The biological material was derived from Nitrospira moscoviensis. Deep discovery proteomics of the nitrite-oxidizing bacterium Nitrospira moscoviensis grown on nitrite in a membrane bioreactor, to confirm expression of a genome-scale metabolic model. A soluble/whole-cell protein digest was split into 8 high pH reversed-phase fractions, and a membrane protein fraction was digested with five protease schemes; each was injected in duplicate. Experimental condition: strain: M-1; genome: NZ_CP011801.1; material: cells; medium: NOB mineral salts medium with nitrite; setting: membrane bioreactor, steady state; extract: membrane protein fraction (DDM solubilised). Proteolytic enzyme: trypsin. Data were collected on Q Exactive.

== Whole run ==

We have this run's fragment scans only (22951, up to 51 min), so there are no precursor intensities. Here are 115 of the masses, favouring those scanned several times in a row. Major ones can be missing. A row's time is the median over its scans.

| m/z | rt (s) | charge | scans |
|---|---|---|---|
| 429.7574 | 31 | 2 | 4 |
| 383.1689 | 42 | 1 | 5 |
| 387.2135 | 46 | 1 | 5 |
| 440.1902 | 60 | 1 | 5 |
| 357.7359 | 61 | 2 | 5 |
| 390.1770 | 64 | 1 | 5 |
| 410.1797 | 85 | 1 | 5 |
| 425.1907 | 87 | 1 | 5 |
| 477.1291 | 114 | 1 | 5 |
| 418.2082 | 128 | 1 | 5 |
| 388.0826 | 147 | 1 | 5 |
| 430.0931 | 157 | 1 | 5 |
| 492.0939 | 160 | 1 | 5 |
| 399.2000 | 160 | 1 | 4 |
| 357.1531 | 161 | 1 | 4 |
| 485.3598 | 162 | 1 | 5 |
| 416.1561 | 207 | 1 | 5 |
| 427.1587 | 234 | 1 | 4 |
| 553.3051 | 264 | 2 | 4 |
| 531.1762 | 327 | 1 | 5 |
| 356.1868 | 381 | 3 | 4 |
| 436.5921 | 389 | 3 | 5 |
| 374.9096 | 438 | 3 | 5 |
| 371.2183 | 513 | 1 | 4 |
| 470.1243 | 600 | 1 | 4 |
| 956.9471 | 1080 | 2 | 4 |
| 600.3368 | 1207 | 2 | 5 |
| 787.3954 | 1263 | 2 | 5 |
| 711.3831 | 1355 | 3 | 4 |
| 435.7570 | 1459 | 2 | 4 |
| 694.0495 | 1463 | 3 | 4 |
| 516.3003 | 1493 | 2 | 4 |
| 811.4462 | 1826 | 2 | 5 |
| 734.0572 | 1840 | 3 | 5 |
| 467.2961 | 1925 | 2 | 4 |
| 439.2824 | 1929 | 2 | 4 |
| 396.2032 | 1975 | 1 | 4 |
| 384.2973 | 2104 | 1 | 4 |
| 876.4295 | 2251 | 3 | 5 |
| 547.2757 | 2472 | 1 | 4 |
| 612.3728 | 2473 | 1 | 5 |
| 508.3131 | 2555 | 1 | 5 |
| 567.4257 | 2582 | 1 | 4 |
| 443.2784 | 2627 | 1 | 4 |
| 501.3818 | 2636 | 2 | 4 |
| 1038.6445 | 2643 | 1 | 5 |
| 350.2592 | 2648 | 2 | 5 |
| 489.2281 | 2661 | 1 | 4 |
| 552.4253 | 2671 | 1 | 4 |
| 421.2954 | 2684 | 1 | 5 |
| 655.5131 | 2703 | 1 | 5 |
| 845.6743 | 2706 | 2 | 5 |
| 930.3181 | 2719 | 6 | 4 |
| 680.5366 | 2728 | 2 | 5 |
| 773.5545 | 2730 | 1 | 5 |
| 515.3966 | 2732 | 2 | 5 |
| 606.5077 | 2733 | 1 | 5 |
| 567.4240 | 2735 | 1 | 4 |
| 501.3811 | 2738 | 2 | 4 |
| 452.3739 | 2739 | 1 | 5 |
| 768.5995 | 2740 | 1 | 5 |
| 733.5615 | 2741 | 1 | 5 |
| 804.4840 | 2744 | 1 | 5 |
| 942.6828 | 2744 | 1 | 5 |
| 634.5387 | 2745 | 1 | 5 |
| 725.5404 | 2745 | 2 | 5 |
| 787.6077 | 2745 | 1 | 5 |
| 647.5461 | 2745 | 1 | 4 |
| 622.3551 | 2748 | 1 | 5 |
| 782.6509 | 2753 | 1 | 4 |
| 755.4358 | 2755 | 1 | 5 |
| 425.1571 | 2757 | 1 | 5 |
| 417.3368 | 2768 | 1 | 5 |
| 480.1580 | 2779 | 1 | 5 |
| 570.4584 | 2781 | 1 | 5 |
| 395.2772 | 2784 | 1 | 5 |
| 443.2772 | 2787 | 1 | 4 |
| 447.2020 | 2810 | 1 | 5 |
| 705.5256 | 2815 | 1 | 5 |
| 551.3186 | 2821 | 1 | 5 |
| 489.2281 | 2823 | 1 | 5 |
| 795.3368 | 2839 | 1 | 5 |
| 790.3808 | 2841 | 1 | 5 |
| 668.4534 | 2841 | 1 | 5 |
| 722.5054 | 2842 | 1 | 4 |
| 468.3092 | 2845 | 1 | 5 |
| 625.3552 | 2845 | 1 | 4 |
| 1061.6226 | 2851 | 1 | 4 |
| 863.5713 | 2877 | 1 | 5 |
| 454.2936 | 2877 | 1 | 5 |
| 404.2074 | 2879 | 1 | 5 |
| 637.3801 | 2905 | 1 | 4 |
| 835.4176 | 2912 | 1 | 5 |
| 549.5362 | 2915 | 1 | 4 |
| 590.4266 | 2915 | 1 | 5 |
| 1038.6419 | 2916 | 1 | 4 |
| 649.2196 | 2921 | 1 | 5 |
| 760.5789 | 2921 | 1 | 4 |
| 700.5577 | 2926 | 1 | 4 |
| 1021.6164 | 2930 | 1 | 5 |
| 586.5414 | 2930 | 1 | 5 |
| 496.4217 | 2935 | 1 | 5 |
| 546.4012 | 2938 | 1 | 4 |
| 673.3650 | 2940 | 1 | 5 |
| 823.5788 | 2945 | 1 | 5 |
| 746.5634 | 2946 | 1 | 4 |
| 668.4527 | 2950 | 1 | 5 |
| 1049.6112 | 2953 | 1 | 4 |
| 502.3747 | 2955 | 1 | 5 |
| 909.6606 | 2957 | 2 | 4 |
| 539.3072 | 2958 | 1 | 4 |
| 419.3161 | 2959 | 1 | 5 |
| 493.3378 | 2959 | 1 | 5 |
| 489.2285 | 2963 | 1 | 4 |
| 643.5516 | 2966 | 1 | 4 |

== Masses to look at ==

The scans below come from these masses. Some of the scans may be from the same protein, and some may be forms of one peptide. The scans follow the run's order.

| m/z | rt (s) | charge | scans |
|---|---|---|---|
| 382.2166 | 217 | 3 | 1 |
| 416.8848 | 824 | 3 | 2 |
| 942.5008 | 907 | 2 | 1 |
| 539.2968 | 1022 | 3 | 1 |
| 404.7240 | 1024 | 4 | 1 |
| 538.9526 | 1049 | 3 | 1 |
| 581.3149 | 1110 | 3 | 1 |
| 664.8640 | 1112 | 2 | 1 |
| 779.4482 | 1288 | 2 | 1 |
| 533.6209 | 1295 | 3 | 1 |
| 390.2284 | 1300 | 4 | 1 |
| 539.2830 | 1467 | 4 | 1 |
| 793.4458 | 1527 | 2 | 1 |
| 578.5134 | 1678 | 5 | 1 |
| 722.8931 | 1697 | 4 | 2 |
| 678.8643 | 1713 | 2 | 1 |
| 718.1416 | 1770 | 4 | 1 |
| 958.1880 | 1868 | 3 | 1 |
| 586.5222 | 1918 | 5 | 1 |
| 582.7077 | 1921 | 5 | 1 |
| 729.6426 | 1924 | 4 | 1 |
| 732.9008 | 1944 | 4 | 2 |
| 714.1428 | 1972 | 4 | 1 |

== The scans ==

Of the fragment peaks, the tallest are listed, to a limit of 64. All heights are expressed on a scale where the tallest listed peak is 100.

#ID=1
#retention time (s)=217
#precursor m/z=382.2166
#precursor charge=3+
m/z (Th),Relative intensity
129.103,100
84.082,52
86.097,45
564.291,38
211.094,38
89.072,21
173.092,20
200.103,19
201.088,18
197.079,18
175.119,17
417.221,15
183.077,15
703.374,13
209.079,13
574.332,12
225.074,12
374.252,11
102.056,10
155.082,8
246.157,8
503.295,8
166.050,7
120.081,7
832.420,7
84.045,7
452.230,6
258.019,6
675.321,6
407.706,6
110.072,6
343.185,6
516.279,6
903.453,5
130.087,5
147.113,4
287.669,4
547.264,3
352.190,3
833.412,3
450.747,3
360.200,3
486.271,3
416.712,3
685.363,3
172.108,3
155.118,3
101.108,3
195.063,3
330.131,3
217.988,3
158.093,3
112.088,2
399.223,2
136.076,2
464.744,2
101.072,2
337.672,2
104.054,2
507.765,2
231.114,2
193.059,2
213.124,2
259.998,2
Fragment assignments: 175.119 y1, 246.157 y2, 374.252 y3, 503.295 y4, 574.332 y5, 287.669 y5^2+, 703.374 y6, 352.190 y6^2+, 832.420 y7, 416.712 y7^2+, 903.453 y8, 452.230 y8^2+, 516.279 y9^2+, 158.093 y1-NH3, 486.271 y4-NH3, 685.363 y6-H2O, 343.185 y6-H2O^2+, 407.706 y7-H2O^2+, 507.765 y9-NH3^2+, 213.124 b4-NH3^2+, 330.131 int(AEE), 84.045 imm E-H2O, 84.082 imm K-NH3, 86.097 imm L/I, 101.108 imm K, 102.056 imm E, 112.088 imm R-NH3
Assignment: LKAEEAEKAR (0.99)

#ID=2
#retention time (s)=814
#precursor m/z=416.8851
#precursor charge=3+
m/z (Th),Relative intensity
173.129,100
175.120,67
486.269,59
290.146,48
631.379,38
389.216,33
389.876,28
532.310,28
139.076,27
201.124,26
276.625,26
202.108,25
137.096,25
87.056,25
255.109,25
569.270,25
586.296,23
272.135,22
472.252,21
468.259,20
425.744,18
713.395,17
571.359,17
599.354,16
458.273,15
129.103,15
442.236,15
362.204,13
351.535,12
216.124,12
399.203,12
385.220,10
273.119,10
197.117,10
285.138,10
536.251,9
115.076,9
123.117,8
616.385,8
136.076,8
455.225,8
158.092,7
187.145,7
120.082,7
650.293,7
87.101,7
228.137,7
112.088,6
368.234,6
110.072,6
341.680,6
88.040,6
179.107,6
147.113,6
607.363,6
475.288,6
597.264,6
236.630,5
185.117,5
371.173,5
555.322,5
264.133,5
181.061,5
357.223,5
Fragment assignments: 175.120 y1, 290.146 y2, 389.216 y3, 536.251 y4, 650.293 y5, 272.135 b2, 385.220 b3, 486.269 b4, 599.354 b5, 713.395 b6, 158.092 y1-NH3, 273.119 y2-NH3, 472.252 y4-CH4SO, 586.296 y5-CH4SO, 255.109 b2-NH3, 468.259 b4-H2O, 88.040 a1, 357.223 a3, 458.273 a4, 571.359 a5, 87.056 imm N, 112.088 imm R-NH3
Assignment: DRLTINM(ox)VDR (0.99)

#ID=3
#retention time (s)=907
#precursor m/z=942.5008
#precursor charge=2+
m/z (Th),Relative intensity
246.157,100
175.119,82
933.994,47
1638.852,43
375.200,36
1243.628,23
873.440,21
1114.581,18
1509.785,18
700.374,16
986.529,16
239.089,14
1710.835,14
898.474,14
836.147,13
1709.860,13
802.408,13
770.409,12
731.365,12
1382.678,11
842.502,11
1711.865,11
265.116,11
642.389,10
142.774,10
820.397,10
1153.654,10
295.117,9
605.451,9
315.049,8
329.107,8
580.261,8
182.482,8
Fragment assignments: 175.119 y1, 246.157 y2, 375.200 y3, 731.365 y6, 802.408 y7, 873.440 y8, 986.529 y9, 1114.581 y10, 1243.628 y11, 700.374 y12^2+, 770.409 b6, 898.474 b7, 1153.654 b10, 1509.785 b13, 1638.852 b14, 1709.860 b15, 1382.678 y12-NH3, 820.397 y14-NH3^2+, 933.994 precursor-NH3^2+
Assignment: VKQEREQLAANLEEAR (0.99)

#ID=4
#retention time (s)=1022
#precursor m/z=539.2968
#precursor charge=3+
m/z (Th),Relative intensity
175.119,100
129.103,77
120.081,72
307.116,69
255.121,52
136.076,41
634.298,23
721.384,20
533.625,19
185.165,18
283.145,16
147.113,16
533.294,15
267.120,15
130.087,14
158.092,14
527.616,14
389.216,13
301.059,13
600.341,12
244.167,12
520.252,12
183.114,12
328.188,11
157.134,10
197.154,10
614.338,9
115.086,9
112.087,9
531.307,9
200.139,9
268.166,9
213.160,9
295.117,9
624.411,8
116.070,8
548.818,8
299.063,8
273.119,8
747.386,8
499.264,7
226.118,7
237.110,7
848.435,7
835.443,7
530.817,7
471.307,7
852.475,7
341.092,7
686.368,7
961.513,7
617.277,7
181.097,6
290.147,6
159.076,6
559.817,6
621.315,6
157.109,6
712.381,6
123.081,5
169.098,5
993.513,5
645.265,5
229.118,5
Relative to scan 2, this peptide measures about 367.24 Da heavier. Recurring here: scan 2's y1, y2 and y3.
Fragment assignments: 175.119 y1, 290.147 y2, 389.216 y3, 520.252 y4, 634.298 y5, 747.386 y6, 848.435 y7, 961.513 y8, 499.264 b4, 328.188 b5^2+, 548.818 b9^2+, 614.338 b10^2+, 721.384 b12^2+, 157.109 y1-H2O, 158.092 y1-NH3, 273.119 y2-NH3, 617.277 y5-NH3, 686.368 y11-NH3^2+, 852.475 b7-NH3, 712.381 b12-H2O^2+, 200.139 a2, 533.294 precursor-H2O^3+, 533.625 precursor-NH3^3+, 112.087 imm R-NH3
Assignment: QVRDRLTINMVDR (0.99)

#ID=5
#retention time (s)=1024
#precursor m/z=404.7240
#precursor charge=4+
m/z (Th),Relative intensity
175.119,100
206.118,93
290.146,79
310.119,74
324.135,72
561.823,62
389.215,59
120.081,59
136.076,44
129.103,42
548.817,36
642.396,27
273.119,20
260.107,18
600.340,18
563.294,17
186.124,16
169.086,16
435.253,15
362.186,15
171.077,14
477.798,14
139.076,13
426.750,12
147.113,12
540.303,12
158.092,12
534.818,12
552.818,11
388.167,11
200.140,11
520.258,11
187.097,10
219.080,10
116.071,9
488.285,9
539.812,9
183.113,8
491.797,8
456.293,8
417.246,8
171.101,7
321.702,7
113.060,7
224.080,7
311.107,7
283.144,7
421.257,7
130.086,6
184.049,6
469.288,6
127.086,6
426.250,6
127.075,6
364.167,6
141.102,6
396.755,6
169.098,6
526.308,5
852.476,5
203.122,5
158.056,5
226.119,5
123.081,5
The same neutral mass as scan 4, at another charge and at about the same time. Recurring here: scan 4's b9^2+, y1, y2, y3 and y4.
Fragment assignments: 175.119 y1, 290.146 y2, 389.215 y3, 520.258 y4, 435.253 b7^2+, 491.797 b8^2+, 548.817 b9^2+, 158.092 y1-NH3, 273.119 y2-NH3, 852.476 b7-NH3, 426.250 b7-H2O^2+, 539.812 b9-H2O^2+, 540.303 b9-NH3^2+, 200.140 a2
Assignment: QVRDRLTINMVDR (0.99)

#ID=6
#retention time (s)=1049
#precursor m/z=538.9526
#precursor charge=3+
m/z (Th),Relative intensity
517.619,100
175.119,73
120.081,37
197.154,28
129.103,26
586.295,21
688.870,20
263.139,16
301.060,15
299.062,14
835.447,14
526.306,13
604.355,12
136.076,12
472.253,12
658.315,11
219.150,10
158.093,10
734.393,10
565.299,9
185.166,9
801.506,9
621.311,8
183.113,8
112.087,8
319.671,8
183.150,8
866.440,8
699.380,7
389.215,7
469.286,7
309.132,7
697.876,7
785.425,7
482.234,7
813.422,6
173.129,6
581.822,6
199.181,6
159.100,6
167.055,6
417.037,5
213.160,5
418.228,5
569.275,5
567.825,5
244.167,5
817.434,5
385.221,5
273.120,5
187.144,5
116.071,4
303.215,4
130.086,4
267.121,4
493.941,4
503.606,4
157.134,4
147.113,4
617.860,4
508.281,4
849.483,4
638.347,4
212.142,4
Against scan 2, the neutral mass is about 366.20 Da heavier. Shared peaks include that scan's y1 and y3. Moved by the same mass: that scan's b2 to 638.347 (b5 here).
Fragment assignments: 175.119 y1, 389.215 y3, 482.234 b4, 638.347 b5, 319.671 b5^2+, 158.093 y1-NH3, 273.120 y2-NH3, 472.253 y4-CH4SO, 586.295 y5-CH4SO, 699.380 y6-CH4SO, 621.311 b5-NH3, 734.393 b6-NH3, 835.447 b7-NH3, 418.228 b7-NH3^2+, 183.113 a2, 517.619 precursor-CH4SO^3+, 385.221 int(DRL), 112.087 imm R-NH3
Assignment: (pyro)-QVRDRLTINM(ox)VDR (0.90)

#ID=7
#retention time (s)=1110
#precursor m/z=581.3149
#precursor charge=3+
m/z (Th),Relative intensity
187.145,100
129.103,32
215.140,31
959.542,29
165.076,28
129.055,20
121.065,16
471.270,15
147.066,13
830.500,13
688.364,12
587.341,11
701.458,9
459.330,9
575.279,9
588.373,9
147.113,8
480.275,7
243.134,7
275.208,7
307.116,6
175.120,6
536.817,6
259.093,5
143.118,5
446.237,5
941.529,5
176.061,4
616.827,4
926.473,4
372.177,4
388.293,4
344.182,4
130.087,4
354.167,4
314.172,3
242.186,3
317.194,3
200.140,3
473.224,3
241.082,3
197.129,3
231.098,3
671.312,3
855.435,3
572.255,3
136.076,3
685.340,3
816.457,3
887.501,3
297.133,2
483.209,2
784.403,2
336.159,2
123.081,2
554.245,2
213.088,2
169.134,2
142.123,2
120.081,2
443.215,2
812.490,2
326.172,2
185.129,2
Fragment assignments: 175.120 y1, 317.194 y3, 446.237 y4, 575.279 y5, 688.364 y6, 816.457 y7, 887.501 y8, 671.312 b5, 336.159 b5^2+, 784.403 b6, 855.435 b7, 926.473 b8, 241.082 b2-NH3
Assignment: QEREQLAAKLEEAAR (0.90)

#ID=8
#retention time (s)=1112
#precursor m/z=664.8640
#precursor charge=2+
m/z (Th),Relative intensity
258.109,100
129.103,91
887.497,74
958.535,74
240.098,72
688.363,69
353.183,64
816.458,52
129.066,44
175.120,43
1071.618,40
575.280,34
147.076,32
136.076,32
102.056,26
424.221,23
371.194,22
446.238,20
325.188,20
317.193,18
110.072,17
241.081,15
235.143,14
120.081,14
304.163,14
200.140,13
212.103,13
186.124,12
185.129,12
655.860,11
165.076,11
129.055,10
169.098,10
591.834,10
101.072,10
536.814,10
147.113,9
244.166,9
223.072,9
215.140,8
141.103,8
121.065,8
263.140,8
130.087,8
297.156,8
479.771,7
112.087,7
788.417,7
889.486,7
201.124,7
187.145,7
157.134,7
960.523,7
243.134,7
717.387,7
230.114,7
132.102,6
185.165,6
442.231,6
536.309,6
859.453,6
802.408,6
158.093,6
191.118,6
Compared with scan 7, this peptide measures about 413.21 Da lighter. Recurring here: that scan's y1, y3, y4, y5, y6, y7 and y8. Shifted by that mass: scan 7's b5 to 258.109 (b2 here), b6 to 371.194 (b3 here), b7 to 442.231 (b4 here).
Fragment assignments: 175.120 y1, 317.193 y3, 446.238 y4, 575.280 y5, 688.363 y6, 816.458 y7, 887.497 y8, 958.535 y9, 479.771 y9^2+, 1071.618 y10, 536.309 y10^2+, 258.109 b2, 371.194 b3, 442.231 b4, 158.093 y1-NH3, 591.834 y11-NH3^2+, 240.098 b2-H2O, 241.081 b2-NH3, 353.183 b3-H2O, 424.221 b4-H2O, 102.056 a1, 230.114 a2, 655.860 precursor-H2O^2+, 157.134 int(LA-CO), 185.129 int(LA), 200.140 int(AK), 215.140 int(LE-CO), 243.134 int(LE), 101.072 imm Q, 112.087 imm R-NH3
Assignment: EQLAAKLEEAAR (0.99)

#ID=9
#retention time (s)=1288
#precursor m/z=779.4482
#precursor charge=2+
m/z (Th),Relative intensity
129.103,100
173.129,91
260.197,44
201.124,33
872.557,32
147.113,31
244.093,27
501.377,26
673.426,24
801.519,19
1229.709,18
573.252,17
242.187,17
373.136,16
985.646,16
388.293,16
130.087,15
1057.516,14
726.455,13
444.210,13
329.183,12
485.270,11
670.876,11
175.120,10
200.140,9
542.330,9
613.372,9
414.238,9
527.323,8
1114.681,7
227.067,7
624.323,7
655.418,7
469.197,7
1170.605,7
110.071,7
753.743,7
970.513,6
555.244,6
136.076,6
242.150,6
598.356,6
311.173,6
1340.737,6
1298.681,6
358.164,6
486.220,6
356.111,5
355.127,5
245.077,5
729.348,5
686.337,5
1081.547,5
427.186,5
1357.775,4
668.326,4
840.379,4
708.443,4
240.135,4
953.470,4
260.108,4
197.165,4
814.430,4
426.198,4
Fragment assignments: 147.113 y1, 260.197 y2, 388.293 y3, 501.377 y4, 673.426 y6, 801.519 y7, 872.557 y8, 985.646 y9, 1114.681 y10, 1229.709 y11, 1357.775 y12, 201.124 b2, 329.183 b3, 444.210 b4, 573.252 b5, 686.337 b6, 1057.516 b10, 1170.605 b11, 129.103 y1-H2O, 130.087 y1-NH3, 242.187 y2-H2O, 655.418 y6-H2O, 1340.737 y12-NH3, 670.876 y12-NH3^2+, 311.173 b3-H2O, 426.198 b4-H2O, 427.186 b4-NH3, 555.244 b5-H2O, 668.326 b6-H2O, 173.129 a2, 200.140 int(AK), 227.067 int(DE-H2O), 242.150 int(LQ), 244.093 int(QD), 245.077 int(DE), 355.127 int(QDE-H2O), 358.164 int(DEI), 373.136 int(QDE), 414.238 int(KGDI), 486.220 int(LQDE)
Assignment: SLQDEIAKGDIKLK (0.99)

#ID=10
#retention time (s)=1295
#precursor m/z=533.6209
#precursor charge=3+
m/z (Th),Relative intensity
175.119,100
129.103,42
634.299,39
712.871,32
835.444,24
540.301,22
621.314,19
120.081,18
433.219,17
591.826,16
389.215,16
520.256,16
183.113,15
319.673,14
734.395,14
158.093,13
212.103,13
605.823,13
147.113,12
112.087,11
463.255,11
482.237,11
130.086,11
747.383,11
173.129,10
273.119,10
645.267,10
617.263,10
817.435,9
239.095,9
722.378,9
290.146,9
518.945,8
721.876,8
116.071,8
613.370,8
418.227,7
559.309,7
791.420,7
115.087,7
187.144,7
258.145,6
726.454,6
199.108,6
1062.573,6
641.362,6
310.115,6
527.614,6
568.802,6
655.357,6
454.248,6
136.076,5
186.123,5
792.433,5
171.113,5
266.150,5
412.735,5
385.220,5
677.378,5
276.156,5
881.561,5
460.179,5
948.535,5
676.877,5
Relative to scan 6, the neutral mass is about 16.00 Da lighter. Shared peaks include that scan's b4, b5^2+, y1 and y3.
Fragment assignments: 175.119 y1, 290.146 y2, 389.215 y3, 520.256 y4, 634.299 y5, 747.383 y6, 559.309 y9^2+, 482.237 b4, 319.673 b5^2+, 540.301 b9^2+, 605.823 b10^2+, 655.357 b11^2+, 712.871 b12^2+, 158.093 y1-NH3, 273.119 y2-NH3, 621.314 b5-NH3, 734.395 b6-NH3, 835.444 b7-NH3, 418.227 b7-NH3^2+, 948.535 b8-NH3, 1062.573 b9-NH3, 183.113 a2, 527.614 precursor-H2O^3+, 385.220 int(DRL), 112.087 imm R-NH3
Assignment: (pyro)-QVRDRLTINMVDR (0.99)

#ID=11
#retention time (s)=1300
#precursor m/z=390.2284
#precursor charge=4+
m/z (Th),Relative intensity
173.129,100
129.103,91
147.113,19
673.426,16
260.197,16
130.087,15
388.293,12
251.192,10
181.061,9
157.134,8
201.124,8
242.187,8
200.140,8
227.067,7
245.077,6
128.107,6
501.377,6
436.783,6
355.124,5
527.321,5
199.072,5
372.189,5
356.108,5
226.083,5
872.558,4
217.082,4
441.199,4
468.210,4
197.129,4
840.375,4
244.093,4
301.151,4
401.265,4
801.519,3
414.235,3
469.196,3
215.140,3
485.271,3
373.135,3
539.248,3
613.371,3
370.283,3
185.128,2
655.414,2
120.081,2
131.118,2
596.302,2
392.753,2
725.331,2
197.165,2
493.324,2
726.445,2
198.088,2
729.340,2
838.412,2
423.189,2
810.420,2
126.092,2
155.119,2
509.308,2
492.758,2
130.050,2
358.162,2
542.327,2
The same neutral mass as scan 9, in a different charge state and at about the same time. Shared peaks include scan 9's b2, y1, y2, y3, y4, y6, y7 and y8.
Fragment assignments: 147.113 y1, 260.197 y2, 388.293 y3, 501.377 y4, 251.192 y4^2+, 673.426 y6, 801.519 y7, 401.265 y7^2+, 872.558 y8, 436.783 y8^2+, 493.324 y9^2+, 201.124 b2, 129.103 y1-H2O, 130.087 y1-NH3, 242.187 y2-H2O, 370.283 y3-H2O, 655.414 y6-H2O, 392.753 y7-NH3^2+, 173.129 a2, 157.134 int(IA-CO), 185.128 int(IA), 200.140 int(AK), 217.082 int(DE-CO), 227.067 int(DE-H2O), 244.093 int(QD), 245.077 int(DE), 301.151 int(KGD), 355.124 int(QDE-H2O), 358.162 int(DEI), 372.189 int(AKGD), 373.135 int(QDE), 414.235 int(KGDI)
Assignment: SLQDEIAKGDIKLK (0.99)

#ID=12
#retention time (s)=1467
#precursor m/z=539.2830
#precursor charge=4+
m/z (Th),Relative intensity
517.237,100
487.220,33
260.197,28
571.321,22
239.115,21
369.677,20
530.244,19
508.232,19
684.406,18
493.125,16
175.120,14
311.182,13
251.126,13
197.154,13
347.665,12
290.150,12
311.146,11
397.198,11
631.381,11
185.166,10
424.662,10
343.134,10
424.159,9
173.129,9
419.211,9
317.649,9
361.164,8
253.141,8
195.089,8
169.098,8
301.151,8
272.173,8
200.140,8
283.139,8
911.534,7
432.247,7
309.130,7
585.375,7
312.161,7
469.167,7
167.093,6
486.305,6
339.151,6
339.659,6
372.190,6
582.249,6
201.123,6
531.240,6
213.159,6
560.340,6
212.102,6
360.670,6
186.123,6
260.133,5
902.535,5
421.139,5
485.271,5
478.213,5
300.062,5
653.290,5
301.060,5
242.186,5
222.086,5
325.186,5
Fragment assignments: 260.197 y2, 432.247 y4, 560.340 y5, 631.381 y6, 239.115 b2, 469.167 b4, 582.249 b5, 653.290 b6, 242.186 y2-H2O
Assignment: THDDLAK(cam)SLQDEIAKGDIK (0.25) / THDDLAKSLQD(cam)EIAKGDIK (0.05) / THDDLAKSLQDE(cam)IAKGDIK (0.05)

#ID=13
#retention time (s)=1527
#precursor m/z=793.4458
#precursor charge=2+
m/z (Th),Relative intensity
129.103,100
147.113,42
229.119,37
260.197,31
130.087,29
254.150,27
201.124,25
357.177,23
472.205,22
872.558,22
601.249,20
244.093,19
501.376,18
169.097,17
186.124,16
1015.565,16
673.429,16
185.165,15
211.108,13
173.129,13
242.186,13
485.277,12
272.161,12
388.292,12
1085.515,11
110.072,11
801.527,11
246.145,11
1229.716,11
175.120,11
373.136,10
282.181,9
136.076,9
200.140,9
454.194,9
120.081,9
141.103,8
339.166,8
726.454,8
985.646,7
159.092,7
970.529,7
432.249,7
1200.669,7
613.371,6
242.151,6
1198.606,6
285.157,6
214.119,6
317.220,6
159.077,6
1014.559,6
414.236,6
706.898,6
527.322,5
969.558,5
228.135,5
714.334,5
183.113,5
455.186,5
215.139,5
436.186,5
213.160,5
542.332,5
Against scan 11, the neutral mass is about 27.99 Da heavier. The peaks in common include that scan's y1, y2, y3, y4, y6, y7 and y8. Moved by the same mass: scan 11's b2 to 229.119.
Fragment assignments: 147.113 y1, 260.197 y2, 388.292 y3, 501.376 y4, 673.429 y6, 801.527 y7, 872.558 y8, 985.646 y9, 1229.716 y11, 229.119 b2, 357.177 b3, 472.205 b4, 601.249 b5, 714.334 b6, 1085.515 b10, 1198.606 b11, 129.103 y1-H2O, 130.087 y1-NH3, 242.186 y2-H2O, 211.108 b2-H2O, 339.166 b3-H2O, 454.194 b4-H2O, 201.124 a2, 186.124 int(KG), 200.140 int(AK), 242.151 int(LQ), 244.093 int(QD), 373.136 int(QDE), 414.236 int(KGDI)
Assignment: (fo)-SLQDEIAKGDIKLK (0.80)

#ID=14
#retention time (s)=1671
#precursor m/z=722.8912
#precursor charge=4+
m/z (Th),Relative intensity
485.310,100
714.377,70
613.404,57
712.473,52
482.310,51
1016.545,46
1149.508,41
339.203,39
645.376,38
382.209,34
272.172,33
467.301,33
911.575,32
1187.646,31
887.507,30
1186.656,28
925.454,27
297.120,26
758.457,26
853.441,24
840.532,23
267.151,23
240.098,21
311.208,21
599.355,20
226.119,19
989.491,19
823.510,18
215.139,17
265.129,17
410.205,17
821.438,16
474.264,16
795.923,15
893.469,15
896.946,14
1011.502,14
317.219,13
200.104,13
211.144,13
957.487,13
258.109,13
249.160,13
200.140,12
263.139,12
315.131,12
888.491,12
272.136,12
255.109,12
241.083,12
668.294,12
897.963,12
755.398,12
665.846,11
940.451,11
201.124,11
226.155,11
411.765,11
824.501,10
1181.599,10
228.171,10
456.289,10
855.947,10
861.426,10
Fragment assignments: 317.219 y3, 485.310 y5, 613.404 y6, 712.473 y7, 840.532 y8, 911.575 y9, 456.289 y9^2+, 272.136 b2, 599.355 b5, 714.377 b6, 861.426 b7, 665.846 b11^2+, 795.923 b13^2+, 853.441 b14^2+, 896.946 b15^2+, 925.454 b16^2+, 989.491 b17^2+, 823.510 y8-NH3, 255.109 b2-NH3, 226.119 int(PAG), 339.203 int(PAGL)
Assignment: DRLTIN(deam)M(ox)VDRVLFDSGQAQVKPAGLK (0.98)

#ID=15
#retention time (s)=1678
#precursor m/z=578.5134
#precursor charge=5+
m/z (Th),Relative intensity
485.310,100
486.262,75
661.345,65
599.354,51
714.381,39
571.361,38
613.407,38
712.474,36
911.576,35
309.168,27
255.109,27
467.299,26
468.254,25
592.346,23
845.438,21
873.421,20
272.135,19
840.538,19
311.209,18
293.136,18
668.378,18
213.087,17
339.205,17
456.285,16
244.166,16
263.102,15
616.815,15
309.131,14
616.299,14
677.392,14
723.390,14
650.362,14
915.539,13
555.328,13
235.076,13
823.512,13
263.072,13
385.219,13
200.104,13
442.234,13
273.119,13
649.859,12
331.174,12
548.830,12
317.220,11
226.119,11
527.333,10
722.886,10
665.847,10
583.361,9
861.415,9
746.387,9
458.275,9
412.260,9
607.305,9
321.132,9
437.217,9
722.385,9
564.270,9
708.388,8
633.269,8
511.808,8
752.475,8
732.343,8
The same neutral mass as scan 14, in a different charge state and at about the same time. Shared peaks include that scan's b11^2+, y3, y5, y6, y7, y8, y9 and y9^2+.
Fragment assignments: 317.220 y3, 485.310 y5, 613.407 y6, 712.474 y7, 840.538 y8, 911.576 y9, 456.285 y9^2+, 548.830 y11^2+, 592.346 y12^2+, 649.859 y13^2+, 723.390 y14^2+, 272.135 b2, 385.219 b3, 486.262 b4, 599.354 b5, 714.381 b6, 861.415 b7, 665.847 b11^2+, 722.385 b12^2+, 823.512 y8-NH3, 412.260 y8-NH3^2+, 511.808 y10-NH3^2+, 255.109 b2-NH3, 468.254 b4-H2O, 607.305 b10-H2O^2+, 458.275 a4, 571.361 a5, 722.886 precursor^4+, 200.104 int(QA), 226.119 int(PAG), 235.076 int(N(deam)M(ox)-CO), 263.072 int(N(deam)M(ox)), 263.102 int(FD), 273.119 int(SGQ), 339.205 int(PAGL), 650.362 y13^2+ iso1
Assignment: DRLTIN(deam)M(ox)VDRVLFDSGQAQVKPAGLK (0.99)

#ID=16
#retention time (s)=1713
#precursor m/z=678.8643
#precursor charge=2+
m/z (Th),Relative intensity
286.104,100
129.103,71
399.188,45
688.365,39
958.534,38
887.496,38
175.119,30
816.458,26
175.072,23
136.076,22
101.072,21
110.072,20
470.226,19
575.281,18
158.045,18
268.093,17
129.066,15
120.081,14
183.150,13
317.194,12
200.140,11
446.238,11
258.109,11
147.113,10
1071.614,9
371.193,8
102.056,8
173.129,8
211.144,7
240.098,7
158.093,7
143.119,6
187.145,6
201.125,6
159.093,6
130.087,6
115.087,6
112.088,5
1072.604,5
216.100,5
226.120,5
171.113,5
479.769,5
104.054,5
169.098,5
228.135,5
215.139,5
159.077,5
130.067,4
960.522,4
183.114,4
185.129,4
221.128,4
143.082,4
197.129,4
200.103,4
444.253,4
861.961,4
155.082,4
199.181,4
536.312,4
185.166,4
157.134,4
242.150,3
Compared with scan 8, this peptide measures about 28.00 Da heavier. The peaks in common include scan 8's y5, y6, y7, y8, y9, y9^2+, y10 and y10^2+. Moved by the same mass: that scan's b2 to 286.104, b3 to 399.188, b4 to 470.226.
Fragment assignments: 175.119 y1, 317.194 y3, 446.238 y4, 575.281 y5, 688.365 y6, 816.458 y7, 887.496 y8, 444.253 y8^2+, 958.534 y9, 479.769 y9^2+, 1071.614 y10, 536.312 y10^2+, 158.045 b1, 286.104 b2, 399.188 b3, 470.226 b4, 158.093 y1-NH3, 268.093 b2-H2O, 258.109 a2, 371.193 a3, 115.087 int(AA-CO), 143.082 int(AA), 157.134 int(LA-CO), 185.129 int(LA), 200.140 int(AK), 242.150 int(QL), 101.072 imm Q, 102.056 imm E, 112.088 imm R-NH3
Assignment: (fo)-EQLAAKLEEAAR (0.90)

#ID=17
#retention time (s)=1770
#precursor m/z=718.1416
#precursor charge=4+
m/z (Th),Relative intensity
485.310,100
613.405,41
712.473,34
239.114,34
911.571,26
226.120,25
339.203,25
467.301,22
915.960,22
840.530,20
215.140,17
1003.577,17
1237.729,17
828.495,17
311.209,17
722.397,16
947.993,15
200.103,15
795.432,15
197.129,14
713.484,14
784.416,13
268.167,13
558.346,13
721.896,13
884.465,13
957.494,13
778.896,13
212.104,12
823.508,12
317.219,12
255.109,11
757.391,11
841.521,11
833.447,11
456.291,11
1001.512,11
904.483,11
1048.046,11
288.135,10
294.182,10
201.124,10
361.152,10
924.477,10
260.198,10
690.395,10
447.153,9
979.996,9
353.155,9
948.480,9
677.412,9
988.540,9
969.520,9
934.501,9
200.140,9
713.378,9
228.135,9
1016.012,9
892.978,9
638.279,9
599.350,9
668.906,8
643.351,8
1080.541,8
Fragment assignments: 260.198 y2, 317.219 y3, 485.310 y5, 613.405 y6, 712.473 y7, 840.530 y8, 911.571 y9, 456.291 y9^2+, 599.350 b5, 721.896 b12^2+, 795.432 b13^2+, 915.960 b16^2+, 979.996 b17^2+, 823.508 y8-NH3, 255.109 b2-NH3, 713.378 b12-NH3^2+, 226.120 int(PAG), 339.203 int(PAGL), 722.397 b12^2+ iso1
Assignment: DRLTINM(ox)VDRVLFD(-h2o)SGQAQVKPAGLK (0.30) / DRLTINM(ox)VDRVLFDS(-h2o)GQAQVKPAGLK (0.10)

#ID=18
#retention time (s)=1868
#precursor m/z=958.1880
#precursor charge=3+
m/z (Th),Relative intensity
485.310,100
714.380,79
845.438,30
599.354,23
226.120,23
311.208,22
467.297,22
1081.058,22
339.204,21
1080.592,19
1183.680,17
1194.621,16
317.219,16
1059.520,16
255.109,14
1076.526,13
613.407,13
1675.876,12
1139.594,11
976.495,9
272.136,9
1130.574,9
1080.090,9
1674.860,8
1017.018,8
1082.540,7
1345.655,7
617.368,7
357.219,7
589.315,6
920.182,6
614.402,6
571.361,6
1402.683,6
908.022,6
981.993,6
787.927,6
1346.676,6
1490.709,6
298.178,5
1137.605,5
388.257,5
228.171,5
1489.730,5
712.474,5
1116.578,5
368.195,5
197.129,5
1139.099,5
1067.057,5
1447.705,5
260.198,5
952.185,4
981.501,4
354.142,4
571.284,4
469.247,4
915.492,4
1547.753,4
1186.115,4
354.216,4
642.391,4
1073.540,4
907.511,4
Against scan 15, the neutral mass is about 15.99 Da lighter. Recurring here: that scan's b2, b5, b6, y3, y5, y6 and y7.
Fragment assignments: 260.198 y2, 317.219 y3, 388.257 y4, 485.310 y5, 613.407 y6, 712.474 y7, 1183.680 y12, 907.511 y17^2+, 1080.090 y20^2+, 1137.605 y21^2+, 272.136 b2, 599.354 b5, 714.380 b6, 1059.520 b9, 787.927 b13^2+, 845.438 b14^2+, 981.501 b17^2+, 1017.018 b18^2+, 1081.058 b19^2+, 1130.574 b20^2+, 1194.621 b21^2+, 255.109 b2-NH3, 368.195 b3-NH3, 469.247 b4-NH3, 1186.115 b21-NH3^2+, 571.361 a5, 952.185 precursor-H2O^3+, 226.120 int(PAG), 228.171 int(VK), 339.204 int(PAGL), 354.216 int(KPAG), 1080.592 y20^2+ iso1
Assignment: DRLTIN(deam)MVDRVLFDSGQAQVKPAGLK (0.98)

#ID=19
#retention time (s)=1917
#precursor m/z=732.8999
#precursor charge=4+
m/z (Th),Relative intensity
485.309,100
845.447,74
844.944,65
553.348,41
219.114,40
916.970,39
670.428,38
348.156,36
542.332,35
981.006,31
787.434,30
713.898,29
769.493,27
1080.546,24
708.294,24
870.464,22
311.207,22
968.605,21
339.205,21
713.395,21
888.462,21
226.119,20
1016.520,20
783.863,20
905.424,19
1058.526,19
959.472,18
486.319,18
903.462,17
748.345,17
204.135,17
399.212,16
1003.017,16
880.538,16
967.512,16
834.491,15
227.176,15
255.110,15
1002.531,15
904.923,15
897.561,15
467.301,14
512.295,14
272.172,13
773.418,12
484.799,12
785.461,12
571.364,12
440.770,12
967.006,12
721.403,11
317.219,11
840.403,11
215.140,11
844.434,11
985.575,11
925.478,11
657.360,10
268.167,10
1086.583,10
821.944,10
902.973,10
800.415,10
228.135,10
Against scan 14, this peptide measures about 40.03 Da heavier. The peaks in common include scan 14's y3 and y5. Moved by the same mass, divided by the ion's charge: that scan's b15^2+ to 916.970 (b16^2+ here).
Fragment assignments: 317.219 y3, 485.309 y5, 670.428 y6, 769.493 y7, 897.561 y8, 484.799 y9^2+, 713.395 b6, 844.434 b7, 1058.526 b9, 657.360 b11^2+, 713.898 b12^2+, 787.434 b13^2+, 844.944 b14^2+, 888.462 b15^2+, 916.970 b16^2+, 981.006 b17^2+, 1016.520 b18^2+, 1080.546 b19^2+, 440.770 y8-NH3^2+, 255.110 b2-NH3, 215.140 int(LT), 226.119 int(PAG), 228.135 int(IN), 339.205 int(PAGL), 845.447 b14^2+ iso1
Assignment: DRLTINMVDRVLFDSGQAQVK(cam)PAGLK (0.65) / DRLTINMVDRVLFDSGQAQVKPAGLK(cam) (0.05)

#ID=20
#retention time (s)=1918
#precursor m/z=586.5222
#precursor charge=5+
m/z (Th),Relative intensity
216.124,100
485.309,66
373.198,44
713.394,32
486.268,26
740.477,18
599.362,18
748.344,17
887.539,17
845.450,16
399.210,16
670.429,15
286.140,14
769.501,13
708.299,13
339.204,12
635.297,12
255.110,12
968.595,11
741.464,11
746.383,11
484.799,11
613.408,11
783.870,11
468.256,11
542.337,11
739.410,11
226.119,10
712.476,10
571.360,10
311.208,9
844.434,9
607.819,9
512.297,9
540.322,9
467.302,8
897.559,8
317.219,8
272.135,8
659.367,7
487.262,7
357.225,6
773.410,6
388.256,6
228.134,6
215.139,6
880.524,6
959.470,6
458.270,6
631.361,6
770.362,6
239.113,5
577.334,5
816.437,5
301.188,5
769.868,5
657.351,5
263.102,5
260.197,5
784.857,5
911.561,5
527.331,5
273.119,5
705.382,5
Compared with scan 18, the neutral mass is about 56.03 Da heavier. Recurring here: that scan's b2, y2, y3, y4 and y5.
Fragment assignments: 260.197 y2, 317.219 y3, 388.256 y4, 485.309 y5, 670.429 y6, 769.501 y7, 897.559 y8, 968.595 y9, 484.799 y9^2+, 577.334 y11^2+, 739.410 y20^3+, 272.135 b2, 486.268 b4, 713.394 b6, 844.434 b7, 607.819 b10^2+, 657.351 b11^2+, 880.524 y8-NH3, 540.322 y10-NH3^2+, 255.110 b2-NH3, 468.256 b4-H2O, 705.382 b12-NH3^2+, 357.225 a3, 458.270 a4, 816.437 a7, 226.119 int(PAG), 273.119 int(SGQ), 339.204 int(PAGL)
Assignment: DRLTINMVDRVLFDSGQAQVK(cam)PAGLK (0.75)

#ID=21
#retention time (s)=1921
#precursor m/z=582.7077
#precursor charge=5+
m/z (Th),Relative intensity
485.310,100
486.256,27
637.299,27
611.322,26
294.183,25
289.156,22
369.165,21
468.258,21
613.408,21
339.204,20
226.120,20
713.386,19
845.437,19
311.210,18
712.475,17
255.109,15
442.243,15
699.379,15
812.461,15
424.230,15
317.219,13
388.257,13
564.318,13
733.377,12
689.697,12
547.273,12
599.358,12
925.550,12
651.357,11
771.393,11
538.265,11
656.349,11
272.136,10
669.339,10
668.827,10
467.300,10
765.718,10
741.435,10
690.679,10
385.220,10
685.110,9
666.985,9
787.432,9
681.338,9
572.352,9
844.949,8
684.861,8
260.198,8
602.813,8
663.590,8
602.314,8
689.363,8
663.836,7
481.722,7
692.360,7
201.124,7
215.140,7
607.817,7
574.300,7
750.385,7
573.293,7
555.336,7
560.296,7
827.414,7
Fragment assignments: none
Assignment: unidentified

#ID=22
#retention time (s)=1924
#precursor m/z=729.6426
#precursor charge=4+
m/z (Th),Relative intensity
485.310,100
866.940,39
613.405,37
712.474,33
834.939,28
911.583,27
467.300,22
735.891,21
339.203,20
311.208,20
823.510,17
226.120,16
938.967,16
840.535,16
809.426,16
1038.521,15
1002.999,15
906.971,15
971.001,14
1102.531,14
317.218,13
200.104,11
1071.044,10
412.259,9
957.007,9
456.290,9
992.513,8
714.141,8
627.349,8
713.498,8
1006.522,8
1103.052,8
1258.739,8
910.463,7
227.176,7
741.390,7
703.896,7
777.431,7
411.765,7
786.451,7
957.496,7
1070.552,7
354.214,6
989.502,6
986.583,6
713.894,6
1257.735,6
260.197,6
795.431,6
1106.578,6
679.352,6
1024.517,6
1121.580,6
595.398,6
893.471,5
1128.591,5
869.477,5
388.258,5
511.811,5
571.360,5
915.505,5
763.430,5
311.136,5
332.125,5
Relative to scan 14, this peptide measures about 27.01 Da heavier. The peaks in common include that scan's y3, y5, y6, y7, y8, y9 and y9^2+. Shifted by that mass, divided by the ion's charge: scan 14's b6 to 741.390, b11^2+ to 679.352, b13^2+ to 809.426, b14^2+ to 866.940, b15^2+ to 910.463.
Fragment assignments: 260.197 y2, 317.218 y3, 388.258 y4, 485.310 y5, 613.405 y6, 712.474 y7, 840.535 y8, 911.583 y9, 456.290 y9^2+, 627.349 b5, 741.390 b6, 1102.531 b9, 679.352 b11^2+, 735.891 b12^2+, 809.426 b13^2+, 866.940 b14^2+, 910.463 b15^2+, 938.967 b16^2+, 1002.999 b17^2+, 1038.521 b18^2+, 823.510 y8-NH3, 412.259 y8-NH3^2+, 511.811 y10-NH3^2+, 200.104 int(QA), 226.120 int(PAG), 339.203 int(PAGL), 354.214 int(KPAG)
Assignment: (fo)-DRLTINM(ox)VDRVLFDSGQAQVKPAGLK (0.60) / DRLT(fo)INM(ox)VDRVLFDSGQAQVKPAGLK (0.10)

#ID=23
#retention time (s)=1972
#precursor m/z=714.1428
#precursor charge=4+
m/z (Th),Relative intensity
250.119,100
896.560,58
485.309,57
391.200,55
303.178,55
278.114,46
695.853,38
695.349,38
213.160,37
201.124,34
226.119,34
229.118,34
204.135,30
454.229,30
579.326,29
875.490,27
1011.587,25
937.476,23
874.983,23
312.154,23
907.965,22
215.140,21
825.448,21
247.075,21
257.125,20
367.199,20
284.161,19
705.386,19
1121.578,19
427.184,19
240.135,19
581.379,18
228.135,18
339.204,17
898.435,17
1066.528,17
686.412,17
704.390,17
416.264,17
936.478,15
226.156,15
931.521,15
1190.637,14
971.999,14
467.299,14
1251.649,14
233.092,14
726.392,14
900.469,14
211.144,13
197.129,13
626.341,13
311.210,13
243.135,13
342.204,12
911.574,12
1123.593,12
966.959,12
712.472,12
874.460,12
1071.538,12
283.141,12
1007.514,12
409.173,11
Fragment assignments: 485.309 y5, 712.472 y7, 911.574 y9, 907.965 b16^2+, 971.999 b17^2+, 1007.514 b18^2+, 1071.538 b19^2+, 705.386 b12-NH3^2+
Assignment: DRLTINMVDRVLFD(-h2o)SGQAQVKPAGLK (0.10) / D(-h2o)RLTINMVDRVLFDSGQAQVKPAGLK (0.10) / DRLTINMVD(-h2o)RVLFDSGQAQVKPAGLK (0.10)

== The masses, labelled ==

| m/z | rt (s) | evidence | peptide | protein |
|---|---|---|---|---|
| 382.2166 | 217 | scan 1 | LKAEEAEKAR | OmpA-like domain-containing protein (A0A0K2GD97) |
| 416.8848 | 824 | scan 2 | DRLTINM(ox)VDR | OmpA-like domain-containing protein (A0A0K2GD97) |
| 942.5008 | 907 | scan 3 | VKQEREQLAANLEEAR | OmpA-like domain-containing protein (A0A0K2GD97) |
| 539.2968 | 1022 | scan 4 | QVRDRLTINMVDR | OmpA-like domain-containing protein (A0A0K2GD97) |
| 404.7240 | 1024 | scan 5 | QVRDRLTINMVDR | OmpA-like domain-containing protein (A0A0K2GD97) |
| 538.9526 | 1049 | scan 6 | (pyro)-QVRDRLTINM(ox)VDR | OmpA-like domain-containing protein (A0A0K2GD97) |
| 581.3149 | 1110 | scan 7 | QEREQLAAKLEEAAR | OmpA-like domain-containing protein (A0A0K2GD97) |
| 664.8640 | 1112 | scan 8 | EQLAAKLEEAAR | OmpA-like domain-containing protein (A0A0K2GD97) |
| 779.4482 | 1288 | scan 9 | SLQDEIAKGDIKLK | OmpA-like domain-containing protein (A0A0K2GD97) |
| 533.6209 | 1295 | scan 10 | (pyro)-QVRDRLTINMVDR | OmpA-like domain-containing protein (A0A0K2GD97) |
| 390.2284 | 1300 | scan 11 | SLQDEIAKGDIKLK | OmpA-like domain-containing protein (A0A0K2GD97) |
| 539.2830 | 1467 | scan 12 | THDDLAK(cam)SLQDEIAKGDIK (only a guess) | OmpA-like domain-containing protein (A0A0K2GD97), if the peptide is right |
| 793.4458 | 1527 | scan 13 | (fo)-SLQDEIAKGDIKLK (uncertain) | OmpA-like domain-containing protein (A0A0K2GD97), if the peptide is right |
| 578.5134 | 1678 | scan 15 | DRLTIN(deam)M(ox)VDRVLFDSGQAQVKPAGLK | OmpA-like domain-containing protein (A0A0K2GD97) |
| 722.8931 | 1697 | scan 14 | DRLTIN(deam)M(ox)VDRVLFDSGQAQVKPAGLK | OmpA-like domain-containing protein (A0A0K2GD97) |
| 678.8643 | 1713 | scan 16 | (fo)-EQLAAKLEEAAR | OmpA-like domain-containing protein (A0A0K2GD97) |
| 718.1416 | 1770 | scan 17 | DRLTINM(ox)VDRVLFD(-h2o)SGQAQVKPAGLK (only a guess) | OmpA-like domain-containing protein (A0A0K2GD97), if the peptide is right |
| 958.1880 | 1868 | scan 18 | DRLTIN(deam)MVDRVLFDSGQAQVKPAGLK | OmpA-like domain-containing protein (A0A0K2GD97) |
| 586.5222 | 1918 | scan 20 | DRLTINMVDRVLFDSGQAQVK(cam)PAGLK (uncertain) | OmpA-like domain-containing protein (A0A0K2GD97), if the peptide is right |
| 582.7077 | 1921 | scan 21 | unassigned | - |
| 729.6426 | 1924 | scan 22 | (fo)-DRLTINM(ox)VDRVLFDSGQAQVKPAGLK (uncertain) | OmpA-like domain-containing protein (A0A0K2GD97), if the peptide is right |
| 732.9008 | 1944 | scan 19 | DRLTINMVDRVLFDSGQAQVK(cam)PAGLK (uncertain) | OmpA-like domain-containing protein (A0A0K2GD97), if the peptide is right |
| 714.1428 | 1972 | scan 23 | DRLTINMVDRVLFD(-h2o)SGQAQVKPAGLK (only a guess) | OmpA-like domain-containing protein (A0A0K2GD97), if the peptide is right |

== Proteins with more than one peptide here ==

- Scans 1, 2, 3, 4, 5, 6, 7, 8, 9, 10, 11, 14, 15, 16 and 18: 8 peptides of OmpA-like domain-containing protein (NITMOv2_2507, A0A0K2GD97). These scans cover residues 296-326, 329-338 and 363-405 of its 513 residues. Scans 12, 13, 17, 19, 20, 22 and 23 may belong here too.